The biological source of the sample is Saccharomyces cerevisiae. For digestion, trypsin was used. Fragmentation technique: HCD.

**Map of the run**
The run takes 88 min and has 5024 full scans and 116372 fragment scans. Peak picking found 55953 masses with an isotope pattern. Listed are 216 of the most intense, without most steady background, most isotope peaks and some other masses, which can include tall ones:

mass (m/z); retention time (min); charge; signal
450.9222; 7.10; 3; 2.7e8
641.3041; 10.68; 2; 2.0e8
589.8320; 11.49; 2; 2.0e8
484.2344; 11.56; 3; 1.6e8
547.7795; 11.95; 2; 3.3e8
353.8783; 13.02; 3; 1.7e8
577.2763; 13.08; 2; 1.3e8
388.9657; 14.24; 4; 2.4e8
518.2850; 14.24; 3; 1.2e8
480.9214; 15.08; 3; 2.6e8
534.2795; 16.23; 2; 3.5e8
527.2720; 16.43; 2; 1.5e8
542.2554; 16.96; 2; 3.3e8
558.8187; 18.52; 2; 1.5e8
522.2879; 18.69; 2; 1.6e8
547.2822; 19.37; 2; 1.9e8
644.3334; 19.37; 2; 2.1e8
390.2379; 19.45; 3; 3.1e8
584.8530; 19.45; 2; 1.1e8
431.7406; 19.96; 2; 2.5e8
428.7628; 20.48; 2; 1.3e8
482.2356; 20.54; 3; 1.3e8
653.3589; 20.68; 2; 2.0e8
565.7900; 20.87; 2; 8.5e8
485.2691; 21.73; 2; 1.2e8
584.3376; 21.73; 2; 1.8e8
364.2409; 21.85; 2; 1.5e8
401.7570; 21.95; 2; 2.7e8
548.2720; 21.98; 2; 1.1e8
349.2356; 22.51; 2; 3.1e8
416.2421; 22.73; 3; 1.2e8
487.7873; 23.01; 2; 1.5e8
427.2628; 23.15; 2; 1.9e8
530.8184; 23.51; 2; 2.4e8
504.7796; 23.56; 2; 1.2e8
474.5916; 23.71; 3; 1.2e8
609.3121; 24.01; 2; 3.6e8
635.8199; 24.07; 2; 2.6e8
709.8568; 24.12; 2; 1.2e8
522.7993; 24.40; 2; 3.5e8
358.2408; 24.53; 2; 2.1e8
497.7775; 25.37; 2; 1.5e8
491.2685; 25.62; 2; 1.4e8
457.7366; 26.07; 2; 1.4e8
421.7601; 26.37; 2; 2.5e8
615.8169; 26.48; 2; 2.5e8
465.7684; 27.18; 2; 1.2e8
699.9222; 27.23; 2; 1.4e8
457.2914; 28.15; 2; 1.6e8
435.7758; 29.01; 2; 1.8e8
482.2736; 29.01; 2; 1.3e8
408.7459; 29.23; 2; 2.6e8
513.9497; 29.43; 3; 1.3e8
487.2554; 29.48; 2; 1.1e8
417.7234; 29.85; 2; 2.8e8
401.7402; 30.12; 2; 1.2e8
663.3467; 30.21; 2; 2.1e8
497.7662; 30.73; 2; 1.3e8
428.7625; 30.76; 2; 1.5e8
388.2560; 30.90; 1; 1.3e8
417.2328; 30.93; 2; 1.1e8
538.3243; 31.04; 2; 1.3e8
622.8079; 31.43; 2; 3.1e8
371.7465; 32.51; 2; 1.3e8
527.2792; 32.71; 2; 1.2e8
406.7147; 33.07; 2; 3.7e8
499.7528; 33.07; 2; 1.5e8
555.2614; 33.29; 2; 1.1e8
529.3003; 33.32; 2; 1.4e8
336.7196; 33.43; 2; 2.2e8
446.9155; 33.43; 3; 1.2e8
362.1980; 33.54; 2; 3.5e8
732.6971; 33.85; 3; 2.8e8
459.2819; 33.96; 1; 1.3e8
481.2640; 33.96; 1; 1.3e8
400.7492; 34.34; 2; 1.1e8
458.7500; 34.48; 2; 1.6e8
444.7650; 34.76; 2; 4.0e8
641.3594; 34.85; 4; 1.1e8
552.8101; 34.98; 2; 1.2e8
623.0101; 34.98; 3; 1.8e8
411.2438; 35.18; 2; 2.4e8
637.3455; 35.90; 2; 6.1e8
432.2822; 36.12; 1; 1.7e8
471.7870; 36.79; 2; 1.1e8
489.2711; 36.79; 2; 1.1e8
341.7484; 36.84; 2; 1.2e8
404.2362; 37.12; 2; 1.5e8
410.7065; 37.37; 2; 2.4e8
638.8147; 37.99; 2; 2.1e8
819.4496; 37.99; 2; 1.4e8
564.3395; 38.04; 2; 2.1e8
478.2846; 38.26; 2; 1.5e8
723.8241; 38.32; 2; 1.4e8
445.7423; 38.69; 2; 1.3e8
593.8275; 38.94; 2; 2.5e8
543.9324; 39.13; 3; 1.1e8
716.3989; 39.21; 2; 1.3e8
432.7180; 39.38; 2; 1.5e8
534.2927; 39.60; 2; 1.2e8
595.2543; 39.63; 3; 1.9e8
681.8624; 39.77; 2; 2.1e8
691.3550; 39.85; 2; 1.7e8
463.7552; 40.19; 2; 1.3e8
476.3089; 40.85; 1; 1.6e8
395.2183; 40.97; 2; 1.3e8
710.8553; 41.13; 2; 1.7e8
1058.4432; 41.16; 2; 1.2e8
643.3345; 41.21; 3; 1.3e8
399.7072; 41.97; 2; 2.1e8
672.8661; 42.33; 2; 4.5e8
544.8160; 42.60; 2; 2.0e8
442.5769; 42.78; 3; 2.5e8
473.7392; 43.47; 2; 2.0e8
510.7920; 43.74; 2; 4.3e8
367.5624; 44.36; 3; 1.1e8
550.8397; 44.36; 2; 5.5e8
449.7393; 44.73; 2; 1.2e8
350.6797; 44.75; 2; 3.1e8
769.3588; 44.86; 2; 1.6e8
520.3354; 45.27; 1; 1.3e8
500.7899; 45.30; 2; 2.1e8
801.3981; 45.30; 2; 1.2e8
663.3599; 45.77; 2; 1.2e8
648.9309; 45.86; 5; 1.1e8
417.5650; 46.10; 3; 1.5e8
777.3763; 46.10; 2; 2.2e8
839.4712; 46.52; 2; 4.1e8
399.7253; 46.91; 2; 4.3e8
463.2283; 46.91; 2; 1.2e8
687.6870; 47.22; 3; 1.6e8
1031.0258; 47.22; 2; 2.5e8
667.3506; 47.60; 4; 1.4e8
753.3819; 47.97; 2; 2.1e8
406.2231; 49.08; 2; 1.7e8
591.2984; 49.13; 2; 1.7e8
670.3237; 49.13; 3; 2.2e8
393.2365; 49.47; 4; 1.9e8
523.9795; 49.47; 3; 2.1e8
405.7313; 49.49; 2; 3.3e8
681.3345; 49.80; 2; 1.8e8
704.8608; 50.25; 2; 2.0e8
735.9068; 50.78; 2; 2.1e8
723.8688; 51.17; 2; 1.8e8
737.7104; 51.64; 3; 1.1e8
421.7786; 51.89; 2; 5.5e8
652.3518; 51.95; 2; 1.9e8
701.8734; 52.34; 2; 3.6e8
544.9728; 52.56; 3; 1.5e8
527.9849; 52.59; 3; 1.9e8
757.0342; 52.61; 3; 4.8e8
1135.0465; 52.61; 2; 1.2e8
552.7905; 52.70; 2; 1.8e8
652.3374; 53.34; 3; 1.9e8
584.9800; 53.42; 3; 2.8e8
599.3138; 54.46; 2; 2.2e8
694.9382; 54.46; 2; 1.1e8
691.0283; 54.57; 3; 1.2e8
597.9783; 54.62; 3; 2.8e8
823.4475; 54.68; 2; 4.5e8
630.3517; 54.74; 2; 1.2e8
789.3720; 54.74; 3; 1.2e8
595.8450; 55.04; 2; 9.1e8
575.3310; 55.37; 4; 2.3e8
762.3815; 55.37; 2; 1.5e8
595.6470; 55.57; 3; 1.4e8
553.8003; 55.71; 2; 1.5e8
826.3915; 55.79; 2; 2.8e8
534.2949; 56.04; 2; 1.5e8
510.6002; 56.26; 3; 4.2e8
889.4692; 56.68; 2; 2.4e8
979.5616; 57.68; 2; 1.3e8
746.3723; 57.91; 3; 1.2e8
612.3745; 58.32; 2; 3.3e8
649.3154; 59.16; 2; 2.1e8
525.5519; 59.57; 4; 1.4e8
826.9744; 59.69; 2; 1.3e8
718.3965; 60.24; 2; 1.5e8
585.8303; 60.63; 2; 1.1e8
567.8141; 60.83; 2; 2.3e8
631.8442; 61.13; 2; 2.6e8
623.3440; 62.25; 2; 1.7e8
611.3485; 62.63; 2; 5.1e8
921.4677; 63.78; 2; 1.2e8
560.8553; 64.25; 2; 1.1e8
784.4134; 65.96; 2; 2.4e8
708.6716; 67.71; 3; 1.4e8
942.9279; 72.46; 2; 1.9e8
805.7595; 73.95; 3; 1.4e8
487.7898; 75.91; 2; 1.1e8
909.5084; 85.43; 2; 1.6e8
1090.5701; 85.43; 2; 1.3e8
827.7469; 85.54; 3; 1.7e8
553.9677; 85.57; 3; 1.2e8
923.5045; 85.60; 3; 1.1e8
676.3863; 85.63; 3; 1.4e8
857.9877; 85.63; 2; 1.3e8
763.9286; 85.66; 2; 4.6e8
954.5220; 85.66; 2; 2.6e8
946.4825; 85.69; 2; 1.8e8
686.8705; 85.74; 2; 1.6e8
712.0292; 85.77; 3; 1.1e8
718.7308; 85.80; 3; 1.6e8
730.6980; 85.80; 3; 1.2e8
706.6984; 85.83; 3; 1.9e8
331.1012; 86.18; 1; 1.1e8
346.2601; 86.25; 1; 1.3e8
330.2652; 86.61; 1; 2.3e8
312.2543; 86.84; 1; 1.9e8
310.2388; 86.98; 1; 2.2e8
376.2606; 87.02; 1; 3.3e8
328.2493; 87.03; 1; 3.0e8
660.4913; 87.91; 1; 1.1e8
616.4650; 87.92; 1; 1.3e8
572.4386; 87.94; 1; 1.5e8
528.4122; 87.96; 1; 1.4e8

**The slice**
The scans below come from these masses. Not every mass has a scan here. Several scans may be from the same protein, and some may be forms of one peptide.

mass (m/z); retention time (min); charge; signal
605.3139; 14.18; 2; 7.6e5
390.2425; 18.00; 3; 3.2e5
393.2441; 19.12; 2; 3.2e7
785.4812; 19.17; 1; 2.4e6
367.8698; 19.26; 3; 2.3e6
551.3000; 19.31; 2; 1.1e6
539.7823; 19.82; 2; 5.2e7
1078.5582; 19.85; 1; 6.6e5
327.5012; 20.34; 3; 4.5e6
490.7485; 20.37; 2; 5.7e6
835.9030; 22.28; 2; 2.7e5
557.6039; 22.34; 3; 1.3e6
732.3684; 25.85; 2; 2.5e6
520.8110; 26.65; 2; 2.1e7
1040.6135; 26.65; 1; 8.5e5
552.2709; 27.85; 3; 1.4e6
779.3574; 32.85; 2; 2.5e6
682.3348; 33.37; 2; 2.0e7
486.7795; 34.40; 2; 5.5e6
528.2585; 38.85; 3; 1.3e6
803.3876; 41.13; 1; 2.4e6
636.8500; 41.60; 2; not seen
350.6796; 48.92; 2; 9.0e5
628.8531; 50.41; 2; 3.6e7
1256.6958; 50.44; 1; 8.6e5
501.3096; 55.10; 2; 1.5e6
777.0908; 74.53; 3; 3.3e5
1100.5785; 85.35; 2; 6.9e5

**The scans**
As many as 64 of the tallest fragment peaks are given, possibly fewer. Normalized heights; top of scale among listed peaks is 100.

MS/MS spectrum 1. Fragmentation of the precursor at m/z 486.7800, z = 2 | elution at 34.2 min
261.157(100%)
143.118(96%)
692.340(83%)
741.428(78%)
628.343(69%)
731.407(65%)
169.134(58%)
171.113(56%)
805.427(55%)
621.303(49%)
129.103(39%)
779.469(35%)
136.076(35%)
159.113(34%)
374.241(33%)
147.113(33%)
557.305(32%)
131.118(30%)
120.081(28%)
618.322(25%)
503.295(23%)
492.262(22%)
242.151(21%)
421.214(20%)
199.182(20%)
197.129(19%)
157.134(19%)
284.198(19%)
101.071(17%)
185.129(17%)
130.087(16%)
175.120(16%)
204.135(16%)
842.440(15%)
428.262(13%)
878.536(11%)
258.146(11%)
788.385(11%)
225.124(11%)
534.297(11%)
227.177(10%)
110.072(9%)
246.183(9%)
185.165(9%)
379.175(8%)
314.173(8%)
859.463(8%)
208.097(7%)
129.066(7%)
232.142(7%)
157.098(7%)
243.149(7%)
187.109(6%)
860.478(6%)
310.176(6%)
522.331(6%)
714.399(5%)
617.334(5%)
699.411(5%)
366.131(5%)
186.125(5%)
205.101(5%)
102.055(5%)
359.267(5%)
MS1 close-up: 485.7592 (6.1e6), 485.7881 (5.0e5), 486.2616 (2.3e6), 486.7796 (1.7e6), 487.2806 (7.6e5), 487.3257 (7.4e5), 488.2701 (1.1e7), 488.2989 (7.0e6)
Proposed peptide: LQLDTNLR [fairly high, 90%]
Protein: Mitochondrial RNA-splicing protein MRS4 (MRS4, P23500)
Peak assignments:
731.407 y6
618.322 y5
503.295 y4
242.151 b2
101.071 Imm-Q
175.120 y1
842.440 y7-NH3
225.124 b2-NH3
859.463 y7
243.149 y4-H2O 2+

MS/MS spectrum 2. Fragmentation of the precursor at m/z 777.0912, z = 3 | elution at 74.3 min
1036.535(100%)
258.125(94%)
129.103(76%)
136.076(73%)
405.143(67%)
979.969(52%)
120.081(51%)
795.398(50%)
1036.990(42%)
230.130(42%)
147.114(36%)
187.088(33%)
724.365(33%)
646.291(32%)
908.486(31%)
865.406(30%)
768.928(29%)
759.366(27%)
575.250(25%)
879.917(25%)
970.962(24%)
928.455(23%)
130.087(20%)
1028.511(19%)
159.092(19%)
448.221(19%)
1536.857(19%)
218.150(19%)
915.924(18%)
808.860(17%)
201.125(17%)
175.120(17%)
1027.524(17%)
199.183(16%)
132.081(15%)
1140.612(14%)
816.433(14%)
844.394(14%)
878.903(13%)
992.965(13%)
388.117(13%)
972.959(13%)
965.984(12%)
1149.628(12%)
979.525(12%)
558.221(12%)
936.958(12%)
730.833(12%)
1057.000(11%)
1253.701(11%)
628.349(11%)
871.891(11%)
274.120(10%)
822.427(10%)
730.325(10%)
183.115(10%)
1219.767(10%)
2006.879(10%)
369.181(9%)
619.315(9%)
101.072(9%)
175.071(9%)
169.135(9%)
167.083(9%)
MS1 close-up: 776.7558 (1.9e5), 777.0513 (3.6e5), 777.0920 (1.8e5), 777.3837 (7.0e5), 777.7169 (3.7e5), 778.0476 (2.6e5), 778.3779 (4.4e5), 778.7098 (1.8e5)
Proposed peptide: KYNWSLPSVLLVYREEGFK with an M+1 precursor [fairly high, 90%]
Protein: Mitochondrial 2-oxodicarboxylate carrier 1 (ODC1, Q03028)
Peak assignments:
129.103 y1-H2O
136.076 Imm-Y
120.081 Imm-F
147.114 y1
768.928 y13 2+
928.455 y7
130.087 y1-NH3
159.092 Imm-W
1536.857 y13
1027.524 y8
1140.612 y9
1253.701 y10

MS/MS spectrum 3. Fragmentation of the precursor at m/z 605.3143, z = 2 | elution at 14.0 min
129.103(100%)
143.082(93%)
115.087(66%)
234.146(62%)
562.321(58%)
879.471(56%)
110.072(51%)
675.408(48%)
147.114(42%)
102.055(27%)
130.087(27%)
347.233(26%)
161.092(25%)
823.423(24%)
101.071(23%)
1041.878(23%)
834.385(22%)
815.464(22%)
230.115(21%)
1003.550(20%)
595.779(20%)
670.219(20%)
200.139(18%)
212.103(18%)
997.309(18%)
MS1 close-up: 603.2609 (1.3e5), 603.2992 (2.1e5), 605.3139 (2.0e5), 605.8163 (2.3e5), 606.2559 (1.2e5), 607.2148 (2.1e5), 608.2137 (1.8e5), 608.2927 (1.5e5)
Proposed peptide: AASTGM[+15.9949]ISQISK [high, 99%]
Protein: Mitochondrial RNA-splicing protein MRS4 (MRS4, P23500)
Peak assignments:
129.103 y1-H2O
143.082 b2
115.087 a2
234.146 y2
562.321 y5
879.471 y8
675.408 y6
147.114 y1
130.087 y1-NH3
347.233 y3
101.071 Imm-Q
815.464 y8-CH4SO
230.115 b3
1003.550 y10-CH4SO
212.103 b3-H2O

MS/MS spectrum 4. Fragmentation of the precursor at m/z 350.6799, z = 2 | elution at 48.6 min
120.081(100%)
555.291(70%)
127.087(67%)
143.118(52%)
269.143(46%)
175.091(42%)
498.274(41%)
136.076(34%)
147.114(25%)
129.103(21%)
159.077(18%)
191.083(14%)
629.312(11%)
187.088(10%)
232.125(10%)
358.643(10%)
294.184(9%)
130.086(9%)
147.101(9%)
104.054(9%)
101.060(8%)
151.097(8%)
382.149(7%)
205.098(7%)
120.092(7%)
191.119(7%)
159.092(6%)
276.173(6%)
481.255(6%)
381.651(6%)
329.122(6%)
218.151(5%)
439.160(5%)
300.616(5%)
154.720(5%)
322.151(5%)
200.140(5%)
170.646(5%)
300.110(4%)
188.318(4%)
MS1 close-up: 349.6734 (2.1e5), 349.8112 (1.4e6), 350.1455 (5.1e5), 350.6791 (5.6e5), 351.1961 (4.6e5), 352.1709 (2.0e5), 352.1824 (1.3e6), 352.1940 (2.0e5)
Proposed peptide: unknown

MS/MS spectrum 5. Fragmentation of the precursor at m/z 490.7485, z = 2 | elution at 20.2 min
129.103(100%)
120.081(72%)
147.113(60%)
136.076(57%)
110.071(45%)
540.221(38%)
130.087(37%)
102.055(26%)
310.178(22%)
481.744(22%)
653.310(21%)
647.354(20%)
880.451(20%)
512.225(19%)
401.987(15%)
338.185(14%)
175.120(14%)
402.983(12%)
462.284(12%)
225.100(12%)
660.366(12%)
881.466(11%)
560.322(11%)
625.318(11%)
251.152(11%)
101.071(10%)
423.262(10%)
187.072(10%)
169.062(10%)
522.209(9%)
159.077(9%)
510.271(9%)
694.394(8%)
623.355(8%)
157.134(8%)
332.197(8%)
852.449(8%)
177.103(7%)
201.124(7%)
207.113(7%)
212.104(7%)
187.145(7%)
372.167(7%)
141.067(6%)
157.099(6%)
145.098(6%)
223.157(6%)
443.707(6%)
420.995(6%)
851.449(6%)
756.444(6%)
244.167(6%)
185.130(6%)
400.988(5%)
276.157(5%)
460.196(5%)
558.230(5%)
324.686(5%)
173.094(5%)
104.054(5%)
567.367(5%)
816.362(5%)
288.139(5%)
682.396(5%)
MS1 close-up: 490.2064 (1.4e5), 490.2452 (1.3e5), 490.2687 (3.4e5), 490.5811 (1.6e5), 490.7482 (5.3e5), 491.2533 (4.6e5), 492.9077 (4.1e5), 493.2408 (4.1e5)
Proposed peptide: EGFSHLYK [high, 99%]
Protein: Mitochondrial 2-oxodicarboxylate carrier 1 (ODC1, Q03028)
Peak assignments:
129.103 y1-H2O
120.081 Imm-F
147.113 y1
136.076 Imm-Y
110.071 Imm-H
540.221 b5-H2O
130.087 y1-NH3
102.055 a1
310.178 y2
481.744 parent-H2O 2+
653.310 b6-H2O
647.354 y5
338.185 int SHL
225.100 int SH
560.322 y4
251.152 int HL
423.262 y3
187.072 b2
169.062 b2-H2O
159.077 a2
372.167 int FSH
223.157 int HL-CO
851.449 y7
558.230 b5

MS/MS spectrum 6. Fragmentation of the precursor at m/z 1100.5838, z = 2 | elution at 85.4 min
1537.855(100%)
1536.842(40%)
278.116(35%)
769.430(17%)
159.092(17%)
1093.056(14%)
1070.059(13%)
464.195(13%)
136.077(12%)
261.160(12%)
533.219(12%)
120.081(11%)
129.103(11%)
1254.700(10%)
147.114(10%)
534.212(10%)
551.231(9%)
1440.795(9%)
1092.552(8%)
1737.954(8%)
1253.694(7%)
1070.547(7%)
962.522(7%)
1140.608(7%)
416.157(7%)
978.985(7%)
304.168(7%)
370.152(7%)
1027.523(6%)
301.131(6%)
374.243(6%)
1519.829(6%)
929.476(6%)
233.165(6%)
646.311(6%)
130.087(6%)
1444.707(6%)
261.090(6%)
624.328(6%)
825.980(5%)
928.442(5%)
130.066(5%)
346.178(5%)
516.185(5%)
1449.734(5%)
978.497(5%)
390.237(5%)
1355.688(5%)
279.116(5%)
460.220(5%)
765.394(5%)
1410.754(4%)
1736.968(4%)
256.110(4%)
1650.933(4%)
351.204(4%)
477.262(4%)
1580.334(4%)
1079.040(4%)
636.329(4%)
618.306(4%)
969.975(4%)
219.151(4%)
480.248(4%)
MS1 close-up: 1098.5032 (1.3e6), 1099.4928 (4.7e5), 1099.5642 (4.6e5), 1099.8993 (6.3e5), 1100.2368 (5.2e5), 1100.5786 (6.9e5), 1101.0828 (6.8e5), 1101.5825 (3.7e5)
Proposed peptide: YNWSLPSVLLVYREEGFK [high, 99%]
Protein: Mitochondrial 2-oxodicarboxylate carrier 1 (ODC1, Q03028)
Peak assignments:
1536.842 y13
278.116 b2
159.092 Imm-W
464.195 b3
136.077 Imm-Y
533.219 b4-H2O
120.081 Imm-F
129.103 y1-H2O
1254.700 b11-H2O
147.114 y1
551.231 b4
1253.694 y10
1140.608 y9
1027.523 y8
1519.829 y13-NH3
646.311 b5-H2O
130.087 y1-NH3
261.090 b2-NH3
765.394 y6
1736.968 y15
351.204 y3
480.248 y4

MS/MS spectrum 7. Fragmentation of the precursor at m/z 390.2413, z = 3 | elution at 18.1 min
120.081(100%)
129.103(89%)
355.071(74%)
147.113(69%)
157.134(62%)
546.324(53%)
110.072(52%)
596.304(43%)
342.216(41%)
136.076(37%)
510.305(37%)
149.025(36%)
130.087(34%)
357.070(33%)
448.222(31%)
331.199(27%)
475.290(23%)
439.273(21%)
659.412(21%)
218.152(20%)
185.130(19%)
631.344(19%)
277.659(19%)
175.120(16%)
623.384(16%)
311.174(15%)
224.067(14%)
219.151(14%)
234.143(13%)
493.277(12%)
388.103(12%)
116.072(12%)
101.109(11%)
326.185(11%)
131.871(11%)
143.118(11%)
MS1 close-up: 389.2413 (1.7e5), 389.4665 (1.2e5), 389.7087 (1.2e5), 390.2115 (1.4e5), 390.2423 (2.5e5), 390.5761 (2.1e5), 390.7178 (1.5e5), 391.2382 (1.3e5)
Proposed peptide: KVNPAIAGSLAK [high, 99%]
Protein: Large ribosomal subunit protein uL30m (MRPL33, P20084)
Peak assignments:
129.103 y1-H2O
147.113 y1
546.324 y6
342.216 b3
510.305 b5
130.087 y1-NH3
475.290 y5
439.273 b4
659.412 y7
218.152 y2
623.384 b6
311.174 int VNP
493.277 b5-NH3
101.109 a1

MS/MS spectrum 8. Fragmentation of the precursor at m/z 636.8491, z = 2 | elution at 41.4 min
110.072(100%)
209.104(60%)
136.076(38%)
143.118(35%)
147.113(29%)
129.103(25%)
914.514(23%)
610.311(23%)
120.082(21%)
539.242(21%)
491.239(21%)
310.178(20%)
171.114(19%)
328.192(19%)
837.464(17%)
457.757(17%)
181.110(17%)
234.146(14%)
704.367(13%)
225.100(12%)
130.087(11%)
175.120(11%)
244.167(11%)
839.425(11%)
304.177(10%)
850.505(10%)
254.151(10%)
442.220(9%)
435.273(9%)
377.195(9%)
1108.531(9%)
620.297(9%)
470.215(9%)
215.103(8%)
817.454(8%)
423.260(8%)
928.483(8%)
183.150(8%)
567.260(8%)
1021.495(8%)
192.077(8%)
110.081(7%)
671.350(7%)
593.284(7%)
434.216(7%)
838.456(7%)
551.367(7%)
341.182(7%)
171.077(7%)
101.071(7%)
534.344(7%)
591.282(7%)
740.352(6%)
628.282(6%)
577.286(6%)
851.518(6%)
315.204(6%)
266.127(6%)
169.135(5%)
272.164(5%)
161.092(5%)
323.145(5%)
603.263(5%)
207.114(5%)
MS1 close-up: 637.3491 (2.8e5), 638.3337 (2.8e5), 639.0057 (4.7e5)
Proposed peptide: GITSPILM[+15.9949]EAPK [high, 99%]
Protein: Mitochondrial 2-oxodicarboxylate carrier 1 (ODC1, Q03028)
Peak assignments:
143.118 a2
147.113 y1
129.103 y1-H2O
914.514 y8
171.114 b2
457.757 y8 2+
704.367 y6
130.087 y1-NH3
244.167 y2
850.505 y8-CH4SO
254.151 b3-H2O
817.454 y7
671.350 int PILM[+15.9949]EA
341.182 b4-H2O
591.282 y5
315.204 y3
272.164 b3
Another precursor seems to contribute: HALIVYDDLSK, 2+, precursor 637.35. Ions: b2 209.104, y2 234.146, b4 435.273, b5 534.344, y5 577.286, y6 740.352, y7 839.425

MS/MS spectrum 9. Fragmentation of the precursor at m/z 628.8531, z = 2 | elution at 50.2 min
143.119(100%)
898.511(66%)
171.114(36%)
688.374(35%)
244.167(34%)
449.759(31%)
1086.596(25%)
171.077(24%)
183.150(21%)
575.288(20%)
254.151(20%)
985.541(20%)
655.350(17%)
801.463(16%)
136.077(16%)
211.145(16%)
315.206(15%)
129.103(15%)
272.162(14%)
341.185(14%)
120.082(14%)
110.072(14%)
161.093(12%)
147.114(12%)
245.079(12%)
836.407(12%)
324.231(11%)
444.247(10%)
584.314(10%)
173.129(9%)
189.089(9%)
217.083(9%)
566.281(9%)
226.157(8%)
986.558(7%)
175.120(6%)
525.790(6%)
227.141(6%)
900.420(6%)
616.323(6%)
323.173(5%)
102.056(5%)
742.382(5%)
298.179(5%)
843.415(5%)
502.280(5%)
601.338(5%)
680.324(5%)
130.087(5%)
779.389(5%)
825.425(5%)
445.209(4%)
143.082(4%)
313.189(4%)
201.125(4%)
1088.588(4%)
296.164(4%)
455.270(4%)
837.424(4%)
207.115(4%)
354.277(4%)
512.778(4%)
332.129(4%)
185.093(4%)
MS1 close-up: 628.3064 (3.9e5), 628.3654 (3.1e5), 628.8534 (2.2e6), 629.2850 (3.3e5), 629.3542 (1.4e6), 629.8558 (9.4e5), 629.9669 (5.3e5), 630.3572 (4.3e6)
Against scan 8, this peptide measures about 15.99 Da lighter. Shared peaks include scan 8's b2, b3, y1, y2 and y3. Shifted by that mass, divided by the ion's charge: that scan's y5 to 575.288, y6 to 688.374, y7 to 801.463, y8 to 898.511, y8 2+ to 449.759.
Proposed peptide: GITSPILMEAPK [high, 99%]
Protein: Mitochondrial 2-oxodicarboxylate carrier 1 (ODC1, Q03028)
Peak assignments:
143.119 a2
898.511 y8
171.114 b2
688.374 y6
244.167 y2
449.759 y8 2+
1086.596 y10
171.077 int TS-H2O
183.150 int PI-CO
575.288 y5
254.151 b3-H2O
985.541 y9
655.350 int PILMEA
801.463 y7
211.145 int PI
315.206 y3
129.103 y1-H2O
272.162 b3
341.185 b4-H2O
161.093 int TS-CO
147.114 y1
324.231 int PIL
444.247 y4
584.314 int PILME
189.089 int TS
226.157 y2-H2O
227.141 y2-NH3
102.056 Imm-E
298.179 y3-NH3
130.087 y1-NH3
455.270 int PILM
332.129 int MEA
185.093 int SP

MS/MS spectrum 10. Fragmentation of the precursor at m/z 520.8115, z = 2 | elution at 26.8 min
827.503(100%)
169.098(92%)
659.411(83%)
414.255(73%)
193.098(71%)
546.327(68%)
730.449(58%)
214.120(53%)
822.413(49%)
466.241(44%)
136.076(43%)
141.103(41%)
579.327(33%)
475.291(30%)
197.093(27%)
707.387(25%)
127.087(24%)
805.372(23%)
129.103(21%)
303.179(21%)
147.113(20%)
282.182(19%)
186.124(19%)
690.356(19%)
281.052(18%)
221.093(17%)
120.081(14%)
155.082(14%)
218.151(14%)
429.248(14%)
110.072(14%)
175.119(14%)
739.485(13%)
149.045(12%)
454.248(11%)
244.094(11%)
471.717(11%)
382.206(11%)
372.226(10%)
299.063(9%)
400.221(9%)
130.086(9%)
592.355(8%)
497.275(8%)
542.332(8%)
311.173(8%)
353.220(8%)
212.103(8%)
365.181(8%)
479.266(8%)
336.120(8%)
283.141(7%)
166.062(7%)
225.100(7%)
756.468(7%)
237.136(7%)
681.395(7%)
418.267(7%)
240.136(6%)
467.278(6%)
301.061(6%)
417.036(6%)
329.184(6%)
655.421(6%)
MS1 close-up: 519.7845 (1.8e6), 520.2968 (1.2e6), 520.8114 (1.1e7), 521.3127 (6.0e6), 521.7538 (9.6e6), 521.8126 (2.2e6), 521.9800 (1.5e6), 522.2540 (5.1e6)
Relative to scan 7, this peptide measures about 128.09 Da lighter. Recurring here: scan 7's y1, y2, y5, y6 and y7. Moved by the same mass: scan 7's b3 to 214.120 (b2 here), b4 to 311.173 (b3 here), b5 to 382.206 (b4 here).
Proposed peptide: VNPAIAGSLAK [high, 99%]
Protein: Large ribosomal subunit protein uL30m (MRPL33, P20084)
Peak assignments:
827.503 y9
169.098 int PA
659.411 y7
414.255 y9 2+
546.327 y6
730.449 y8
214.120 b2
141.103 int PA-CO
475.291 y5
197.093 b2-NH3
129.103 y1-H2O
147.113 y1
282.182 int PAI
186.124 a2
218.151 y2
382.206 b4
130.086 y1-NH3
497.275 int PAIAGS
311.173 b3
353.220 int PAIA
212.103 int NP
365.181 b4-NH3
283.141 int NPA
418.267 y4
329.184 int IAGS

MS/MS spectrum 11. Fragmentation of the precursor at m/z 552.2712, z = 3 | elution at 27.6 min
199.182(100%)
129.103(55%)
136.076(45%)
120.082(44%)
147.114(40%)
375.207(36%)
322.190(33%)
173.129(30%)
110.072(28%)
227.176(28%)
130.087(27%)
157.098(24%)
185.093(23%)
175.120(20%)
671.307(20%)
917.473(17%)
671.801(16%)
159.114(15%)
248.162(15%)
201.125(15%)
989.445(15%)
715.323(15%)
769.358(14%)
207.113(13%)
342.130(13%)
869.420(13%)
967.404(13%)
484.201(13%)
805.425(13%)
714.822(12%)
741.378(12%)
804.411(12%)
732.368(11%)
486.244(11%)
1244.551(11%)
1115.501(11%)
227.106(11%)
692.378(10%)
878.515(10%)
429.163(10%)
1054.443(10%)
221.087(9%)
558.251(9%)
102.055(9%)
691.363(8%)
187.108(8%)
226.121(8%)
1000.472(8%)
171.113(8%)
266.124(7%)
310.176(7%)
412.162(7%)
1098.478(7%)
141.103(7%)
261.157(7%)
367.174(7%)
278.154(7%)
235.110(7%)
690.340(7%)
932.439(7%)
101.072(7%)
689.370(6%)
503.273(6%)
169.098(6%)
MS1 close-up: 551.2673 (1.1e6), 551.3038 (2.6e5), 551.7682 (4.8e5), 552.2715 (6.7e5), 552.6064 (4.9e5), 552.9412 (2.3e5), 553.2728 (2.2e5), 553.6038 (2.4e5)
Proposed peptide: LISPEDMQTHQPMK [high, 99%]
Protein: Mitochondrial RNA-splicing protein MRS4 (MRS4, P23500)
Peak assignments:
199.182 a2
129.103 y1-H2O
147.114 y1
375.207 y3
110.072 Imm-H
227.176 b2
130.087 y1-NH3
671.307 y11 2+
715.323 y12 2+ 13C
342.130 int PED
869.420 y7
714.822 y12 2+
741.378 y6
486.244 y4-NH3
1244.551 y10
1115.501 y9
429.163 int SPED
558.251 y9 2+
102.055 Imm-E
1000.472 y8
1098.478 y9-NH3
367.174 int QTH
278.154 y2
101.072 Imm-Q
503.273 y4

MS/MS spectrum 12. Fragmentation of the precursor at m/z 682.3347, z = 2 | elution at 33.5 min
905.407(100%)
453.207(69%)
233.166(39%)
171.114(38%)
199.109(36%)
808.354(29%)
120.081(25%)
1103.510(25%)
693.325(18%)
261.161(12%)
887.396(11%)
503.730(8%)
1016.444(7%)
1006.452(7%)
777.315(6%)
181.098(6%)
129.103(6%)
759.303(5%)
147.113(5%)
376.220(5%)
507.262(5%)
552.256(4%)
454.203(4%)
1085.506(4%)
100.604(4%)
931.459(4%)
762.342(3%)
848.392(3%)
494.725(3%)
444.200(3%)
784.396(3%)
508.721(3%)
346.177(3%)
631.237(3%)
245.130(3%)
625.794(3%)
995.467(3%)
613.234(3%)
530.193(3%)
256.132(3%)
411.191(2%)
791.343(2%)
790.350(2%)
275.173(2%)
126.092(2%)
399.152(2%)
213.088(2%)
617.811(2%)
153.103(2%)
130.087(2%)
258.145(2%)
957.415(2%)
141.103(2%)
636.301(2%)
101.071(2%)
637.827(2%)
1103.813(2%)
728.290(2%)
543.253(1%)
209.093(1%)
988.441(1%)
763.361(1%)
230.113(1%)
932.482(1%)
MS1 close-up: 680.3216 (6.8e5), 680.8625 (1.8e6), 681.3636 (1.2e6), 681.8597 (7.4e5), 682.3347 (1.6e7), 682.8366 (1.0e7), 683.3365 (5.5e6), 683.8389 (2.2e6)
Proposed peptide: IFPTPN[+0.9840]GEMTQK [high, 99%]
Protein: Mitochondrial 2-oxodicarboxylate carrier 1 (ODC1, Q03028)
Peak assignments:
905.407 y8
453.207 y8 2+
233.166 a2
171.114 int PT-CO
199.109 int PT
808.354 y7
120.081 Imm-F
1103.510 y10
693.325 y6
261.161 b2
887.396 y8-H2O
503.730 y9 2+
1006.452 y9
181.098 int PT-H2O
129.103 y1-H2O
147.113 y1
376.220 y3
507.262 y4
552.256 y10 2+
1085.506 y10-H2O
494.725 y9-H2O 2+
444.200 y8-H2O 2+
346.177 int FPT
631.237 int PN[+0.9840]GEMT
245.130 int FP
625.794 y11 2+
530.193 int PN[+0.9840]GEM
411.191 int PTPN[+0.9840]
790.350 y7-H2O
275.173 y2
399.152 int PN[+0.9840]GE
213.088 int PN[+0.9840]
130.087 y1-NH3
258.145 y2-NH3
636.301 y5
101.071 Imm-Q
543.253 y10-H2O 2+
988.441 b9
230.113 int TQ

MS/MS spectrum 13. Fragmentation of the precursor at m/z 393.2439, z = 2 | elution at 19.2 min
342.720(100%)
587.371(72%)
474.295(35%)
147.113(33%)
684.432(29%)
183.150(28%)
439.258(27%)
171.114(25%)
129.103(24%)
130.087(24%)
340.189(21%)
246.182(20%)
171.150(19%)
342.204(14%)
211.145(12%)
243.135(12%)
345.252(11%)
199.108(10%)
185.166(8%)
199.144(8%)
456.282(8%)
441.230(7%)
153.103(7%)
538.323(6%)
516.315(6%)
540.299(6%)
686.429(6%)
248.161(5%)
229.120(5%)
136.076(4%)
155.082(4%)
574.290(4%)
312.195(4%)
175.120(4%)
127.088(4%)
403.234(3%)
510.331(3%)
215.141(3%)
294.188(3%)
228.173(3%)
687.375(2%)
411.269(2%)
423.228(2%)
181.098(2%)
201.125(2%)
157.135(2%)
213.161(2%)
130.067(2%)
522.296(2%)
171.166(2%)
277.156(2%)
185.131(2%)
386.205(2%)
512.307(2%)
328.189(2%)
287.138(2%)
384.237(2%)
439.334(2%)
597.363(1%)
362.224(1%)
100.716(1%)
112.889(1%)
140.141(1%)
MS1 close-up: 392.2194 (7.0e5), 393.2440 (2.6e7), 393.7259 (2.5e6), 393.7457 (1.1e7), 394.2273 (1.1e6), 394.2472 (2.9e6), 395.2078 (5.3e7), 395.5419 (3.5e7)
Proposed peptide: TPIEVVK [high, 99%]
Protein: Mitochondrial 2-oxodicarboxylate carrier 1 (ODC1, Q03028)
Peak assignments:
342.720 y6 2+
474.295 y4
147.113 y1
684.432 y6
183.150 int PI-CO
439.258 int PIEV
171.114 a2
129.103 y1-H2O
130.087 y1-NH3
340.189 int PIE
246.182 y2
171.150 int VV-CO
342.204 int IEV
211.145 int PI
243.135 int IE
345.252 y3
199.108 b2
199.144 int VV
456.282 y4-H2O
538.323 int PIEVV
540.299 b5
229.120 int EV
312.195 b3
215.141 int IE-CO
228.173 y2-H2O
423.228 b4-H2O
181.098 b2-H2O
201.125 int EV-CO
522.296 b5-H2O
512.307 a5
328.189 int EVV
384.237 parent-H2O 2+

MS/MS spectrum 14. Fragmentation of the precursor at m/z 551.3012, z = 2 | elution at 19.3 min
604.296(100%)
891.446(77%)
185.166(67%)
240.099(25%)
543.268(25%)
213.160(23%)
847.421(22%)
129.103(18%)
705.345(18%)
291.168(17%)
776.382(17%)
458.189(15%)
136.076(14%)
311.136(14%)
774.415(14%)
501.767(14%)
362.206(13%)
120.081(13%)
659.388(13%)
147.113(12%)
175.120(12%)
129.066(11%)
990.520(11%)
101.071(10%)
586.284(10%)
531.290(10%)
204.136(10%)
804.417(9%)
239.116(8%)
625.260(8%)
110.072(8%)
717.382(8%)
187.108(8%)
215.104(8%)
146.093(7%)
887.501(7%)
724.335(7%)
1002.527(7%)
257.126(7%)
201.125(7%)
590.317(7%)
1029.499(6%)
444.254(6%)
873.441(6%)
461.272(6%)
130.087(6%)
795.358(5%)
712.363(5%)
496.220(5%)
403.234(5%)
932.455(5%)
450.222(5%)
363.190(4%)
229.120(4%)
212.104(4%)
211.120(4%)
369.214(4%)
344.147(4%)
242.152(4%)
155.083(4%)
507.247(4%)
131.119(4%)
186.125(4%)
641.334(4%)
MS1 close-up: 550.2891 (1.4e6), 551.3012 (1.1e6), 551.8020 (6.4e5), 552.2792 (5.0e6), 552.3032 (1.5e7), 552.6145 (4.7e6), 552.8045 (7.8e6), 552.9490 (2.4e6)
Proposed peptide: VDLDKQLDR [fairly high, 90%]
Protein: Small ribosomal subunit protein bS6m (MRP17, P28778)
Peak assignments:
774.415 y6
501.767 y8 2+
659.388 y5
175.120 y1
101.071 Imm-Q
531.290 y4
187.108 a2
215.104 b2
887.501 y7
1002.527 y8
444.254 y7 2+
403.234 y3

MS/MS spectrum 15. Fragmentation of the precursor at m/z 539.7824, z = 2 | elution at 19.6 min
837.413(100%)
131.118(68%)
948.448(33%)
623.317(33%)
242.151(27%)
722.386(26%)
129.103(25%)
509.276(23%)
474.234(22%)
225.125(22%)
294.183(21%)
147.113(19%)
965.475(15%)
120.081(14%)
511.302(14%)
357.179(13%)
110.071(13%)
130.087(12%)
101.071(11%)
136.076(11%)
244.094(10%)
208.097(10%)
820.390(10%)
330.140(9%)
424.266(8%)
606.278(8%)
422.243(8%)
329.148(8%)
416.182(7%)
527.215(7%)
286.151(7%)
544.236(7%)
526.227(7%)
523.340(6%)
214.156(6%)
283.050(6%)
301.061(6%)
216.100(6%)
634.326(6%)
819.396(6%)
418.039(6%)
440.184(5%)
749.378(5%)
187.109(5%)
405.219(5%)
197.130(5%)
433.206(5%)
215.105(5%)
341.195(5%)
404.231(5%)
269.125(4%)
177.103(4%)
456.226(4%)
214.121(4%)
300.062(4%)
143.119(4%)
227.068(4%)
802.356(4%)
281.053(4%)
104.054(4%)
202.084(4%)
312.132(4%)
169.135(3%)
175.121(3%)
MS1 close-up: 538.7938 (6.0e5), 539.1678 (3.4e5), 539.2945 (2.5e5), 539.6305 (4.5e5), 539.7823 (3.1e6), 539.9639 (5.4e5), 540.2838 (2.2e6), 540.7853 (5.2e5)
Proposed peptide: LQDVNSQFK [high, 99%]
Protein: Mitochondrial 2-oxodicarboxylate carrier 1 (ODC1, Q03028)
Peak assignments:
837.413 y7
948.448 y8-NH3
623.317 y5
242.151 b2
722.386 y6
129.103 y1-H2O
509.276 y4
474.234 y8-H2O 2+
225.125 b2-NH3
294.183 y2
147.113 y1
965.475 y8
120.081 Imm-F
357.179 b3
130.087 y1-NH3
101.071 Imm-Q
244.094 int QD
820.390 y7-NH3
330.140 int NSQ
422.243 y3
329.148 int DVN
416.182 int DVNS
214.156 a2
216.100 int SQ
819.396 y7-H2O
187.109 int DV-CO
405.219 y3-NH3
215.105 int DV
404.231 y3-H2O
214.121 int VN
202.084 int NS
312.132 int NSQ-H2O
Another precursor seems to contribute: RAPVVTIMGHVDHGK, 3+, precursor 539.63. Ions: y3 341.195, b4 424.266, b5 523.340, y7 749.378

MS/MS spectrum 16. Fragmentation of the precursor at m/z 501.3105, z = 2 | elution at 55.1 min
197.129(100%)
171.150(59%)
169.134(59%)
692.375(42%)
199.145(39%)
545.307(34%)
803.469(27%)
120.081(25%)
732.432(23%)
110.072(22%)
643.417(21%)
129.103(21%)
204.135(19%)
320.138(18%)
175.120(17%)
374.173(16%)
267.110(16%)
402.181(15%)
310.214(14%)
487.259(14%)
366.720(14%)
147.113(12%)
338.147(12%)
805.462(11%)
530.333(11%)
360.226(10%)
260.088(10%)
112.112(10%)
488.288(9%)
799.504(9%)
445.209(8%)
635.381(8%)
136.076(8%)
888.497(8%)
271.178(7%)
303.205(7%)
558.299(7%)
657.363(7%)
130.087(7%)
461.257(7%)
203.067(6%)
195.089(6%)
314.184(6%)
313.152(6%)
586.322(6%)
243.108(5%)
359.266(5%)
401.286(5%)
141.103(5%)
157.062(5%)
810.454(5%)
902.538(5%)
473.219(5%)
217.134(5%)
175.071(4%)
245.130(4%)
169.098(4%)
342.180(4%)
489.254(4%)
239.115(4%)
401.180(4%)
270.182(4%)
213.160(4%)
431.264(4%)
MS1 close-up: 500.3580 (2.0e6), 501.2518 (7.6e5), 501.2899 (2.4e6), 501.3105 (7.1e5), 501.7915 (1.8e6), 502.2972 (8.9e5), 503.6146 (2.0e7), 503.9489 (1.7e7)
Proposed peptide: VVAPFELVK [high, 99%]
Protein: Mitochondrial 2-oxodicarboxylate carrier 1 (ODC1, Q03028)
Peak assignments:
171.150 a2
199.145 b2
803.469 y7
120.081 Imm-F
732.432 y6
129.103 y1-H2O
374.173 int PFE
487.259 int PFEL
366.720 y6 2+
147.113 y1
445.209 int APFE
635.381 y5
130.087 y1-NH3
586.322 int PFELV
359.266 y3
902.538 y8
270.182 b3

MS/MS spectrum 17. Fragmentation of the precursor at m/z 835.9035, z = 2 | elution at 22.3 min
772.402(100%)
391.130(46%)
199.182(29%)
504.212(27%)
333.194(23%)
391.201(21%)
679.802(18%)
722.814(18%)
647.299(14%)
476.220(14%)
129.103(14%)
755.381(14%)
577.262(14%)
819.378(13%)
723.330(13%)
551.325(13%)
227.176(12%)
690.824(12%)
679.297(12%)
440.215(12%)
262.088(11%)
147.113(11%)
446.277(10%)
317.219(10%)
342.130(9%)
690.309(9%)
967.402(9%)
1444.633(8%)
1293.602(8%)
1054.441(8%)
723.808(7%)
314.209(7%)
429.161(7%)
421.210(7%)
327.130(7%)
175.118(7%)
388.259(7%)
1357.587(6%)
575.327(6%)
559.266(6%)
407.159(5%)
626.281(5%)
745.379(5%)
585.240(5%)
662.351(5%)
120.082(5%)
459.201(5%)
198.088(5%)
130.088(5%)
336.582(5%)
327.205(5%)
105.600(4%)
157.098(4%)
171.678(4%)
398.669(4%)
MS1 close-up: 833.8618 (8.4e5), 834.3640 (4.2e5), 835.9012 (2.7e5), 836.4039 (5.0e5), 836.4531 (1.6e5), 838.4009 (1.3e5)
Relative to scan 11, the neutral mass is about 16.00 Da heavier. Recurring here: that scan's b2 and y1. Shifted by that mass, divided by the ion's charge: that scan's y3 to 391.201, y11 2+ to 679.297, y12 2+ to 722.814.
Proposed peptide: LISPEDMQTHQPM[+15.9949]K [fairly high, 85%]
Protein: Mitochondrial RNA-splicing protein MRS4 (MRS4, P23500)
Peak assignments:
199.182 a2
391.201 y3
679.802 y11 2+ 13C
722.814 y12 2+
647.299 y11-CH4SO 2+
129.103 y1-H2O
227.176 b2
679.297 y11 2+
147.113 y1
1444.633 y12
314.209 b3
1357.587 y11
130.088 y1-NH3
327.205 y3-CH4SO

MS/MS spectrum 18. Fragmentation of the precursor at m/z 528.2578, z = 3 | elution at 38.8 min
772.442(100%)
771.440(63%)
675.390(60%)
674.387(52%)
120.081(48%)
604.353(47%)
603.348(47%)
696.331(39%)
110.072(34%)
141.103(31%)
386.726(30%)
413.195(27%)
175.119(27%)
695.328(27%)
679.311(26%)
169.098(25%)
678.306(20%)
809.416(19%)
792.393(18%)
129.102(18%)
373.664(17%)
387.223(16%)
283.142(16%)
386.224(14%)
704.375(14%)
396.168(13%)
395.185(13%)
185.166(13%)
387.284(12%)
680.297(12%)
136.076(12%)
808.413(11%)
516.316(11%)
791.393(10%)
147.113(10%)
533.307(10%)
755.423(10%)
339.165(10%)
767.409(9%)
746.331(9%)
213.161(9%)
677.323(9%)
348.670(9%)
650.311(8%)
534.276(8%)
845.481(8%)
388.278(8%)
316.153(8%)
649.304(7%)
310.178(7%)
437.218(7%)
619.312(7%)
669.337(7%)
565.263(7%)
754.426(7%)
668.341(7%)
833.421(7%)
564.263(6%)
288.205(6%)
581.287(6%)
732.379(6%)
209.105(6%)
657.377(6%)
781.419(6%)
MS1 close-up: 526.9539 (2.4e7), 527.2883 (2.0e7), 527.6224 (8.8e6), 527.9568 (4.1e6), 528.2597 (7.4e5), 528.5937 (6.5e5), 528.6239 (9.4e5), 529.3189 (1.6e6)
Proposed peptide: KFSGNDTFQTFYK [medium, 65%]
Protein: Mitochondrial 2-oxodicarboxylate carrier 1 (ODC1, Q03028), if the peptide is right
Peak assignments:
120.081 Imm-F
129.102 y1-H2O
136.076 Imm-Y
147.113 y1
534.276 b5
316.153 b6-H2O 2+
649.304 b6
310.178 y2
669.337 y5-NH3
668.341 y5-H2O
833.421 y6

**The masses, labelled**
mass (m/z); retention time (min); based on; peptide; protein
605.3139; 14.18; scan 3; AASTGM[+15.9949]ISQISK; MRS4
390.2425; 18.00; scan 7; KVNPAIAGSLAK; MRPL33
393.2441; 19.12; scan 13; TPIEVVK; ODC1
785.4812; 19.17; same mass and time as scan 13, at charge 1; TPIEVVK; ODC1
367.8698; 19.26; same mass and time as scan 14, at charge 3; VDLDKQLDR; MRP17
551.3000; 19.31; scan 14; VDLDKQLDR; MRP17
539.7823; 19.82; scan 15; LQDVNSQFK; ODC1
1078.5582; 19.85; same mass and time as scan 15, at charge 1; LQDVNSQFK; ODC1
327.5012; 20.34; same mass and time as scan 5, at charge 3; EGFSHLYK; ODC1
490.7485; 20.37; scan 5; EGFSHLYK; ODC1
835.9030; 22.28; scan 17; LISPEDMQTHQPM[+15.9949]K; MRS4
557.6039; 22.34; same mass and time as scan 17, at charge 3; LISPEDMQTHQPM[+15.9949]K; MRS4
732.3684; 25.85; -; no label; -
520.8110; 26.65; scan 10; VNPAIAGSLAK; MRPL33
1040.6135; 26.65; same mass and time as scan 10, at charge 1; VNPAIAGSLAK; MRPL33
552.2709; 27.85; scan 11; LISPEDMQTHQPMK; MRS4
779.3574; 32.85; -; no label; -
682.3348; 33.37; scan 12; IFPTPN[+0.9840]GEMTQK; ODC1
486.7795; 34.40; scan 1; LQLDTNLR; MRS4
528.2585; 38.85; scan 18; KFSGNDTFQTFYK (uncertain); ODC1, if the peptide is right
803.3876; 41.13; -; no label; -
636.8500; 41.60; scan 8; GITSPILM[+15.9949]EAPK; ODC1
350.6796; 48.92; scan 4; no label; -
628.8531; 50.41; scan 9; GITSPILMEAPK; ODC1
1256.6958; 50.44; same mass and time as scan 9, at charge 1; GITSPILMEAPK; ODC1
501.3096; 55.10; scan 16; VVAPFELVK; ODC1
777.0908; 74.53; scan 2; KYNWSLPSVLLVYREEGFK with an M+1 precursor; ODC1
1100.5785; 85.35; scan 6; YNWSLPSVLLVYREEGFK; ODC1

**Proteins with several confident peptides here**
- Scans 1, 3, 11 and 17: 3 peptides of Mitochondrial RNA-splicing protein MRS4 (MRS4, P23500). These scans cover residues 59-70, 109-122 and 148-155 of its 304 residues.
- Scans 2, 5, 6, 8, 9, 12, 13, 15 and 16: 8 peptides of Mitochondrial 2-oxodicarboxylate carrier 1 (ODC1, Q03028). These scans cover residues 75-94, 112-123, 139-147, 150-165 and 252-270 of its 310 residues. Scan 18 may belong here too.
- Scans 7 and 10: 2 peptides of Large ribosomal subunit protein uL30m (MRPL33, P20084). These scans cover residues 38-49 of its 86 residues.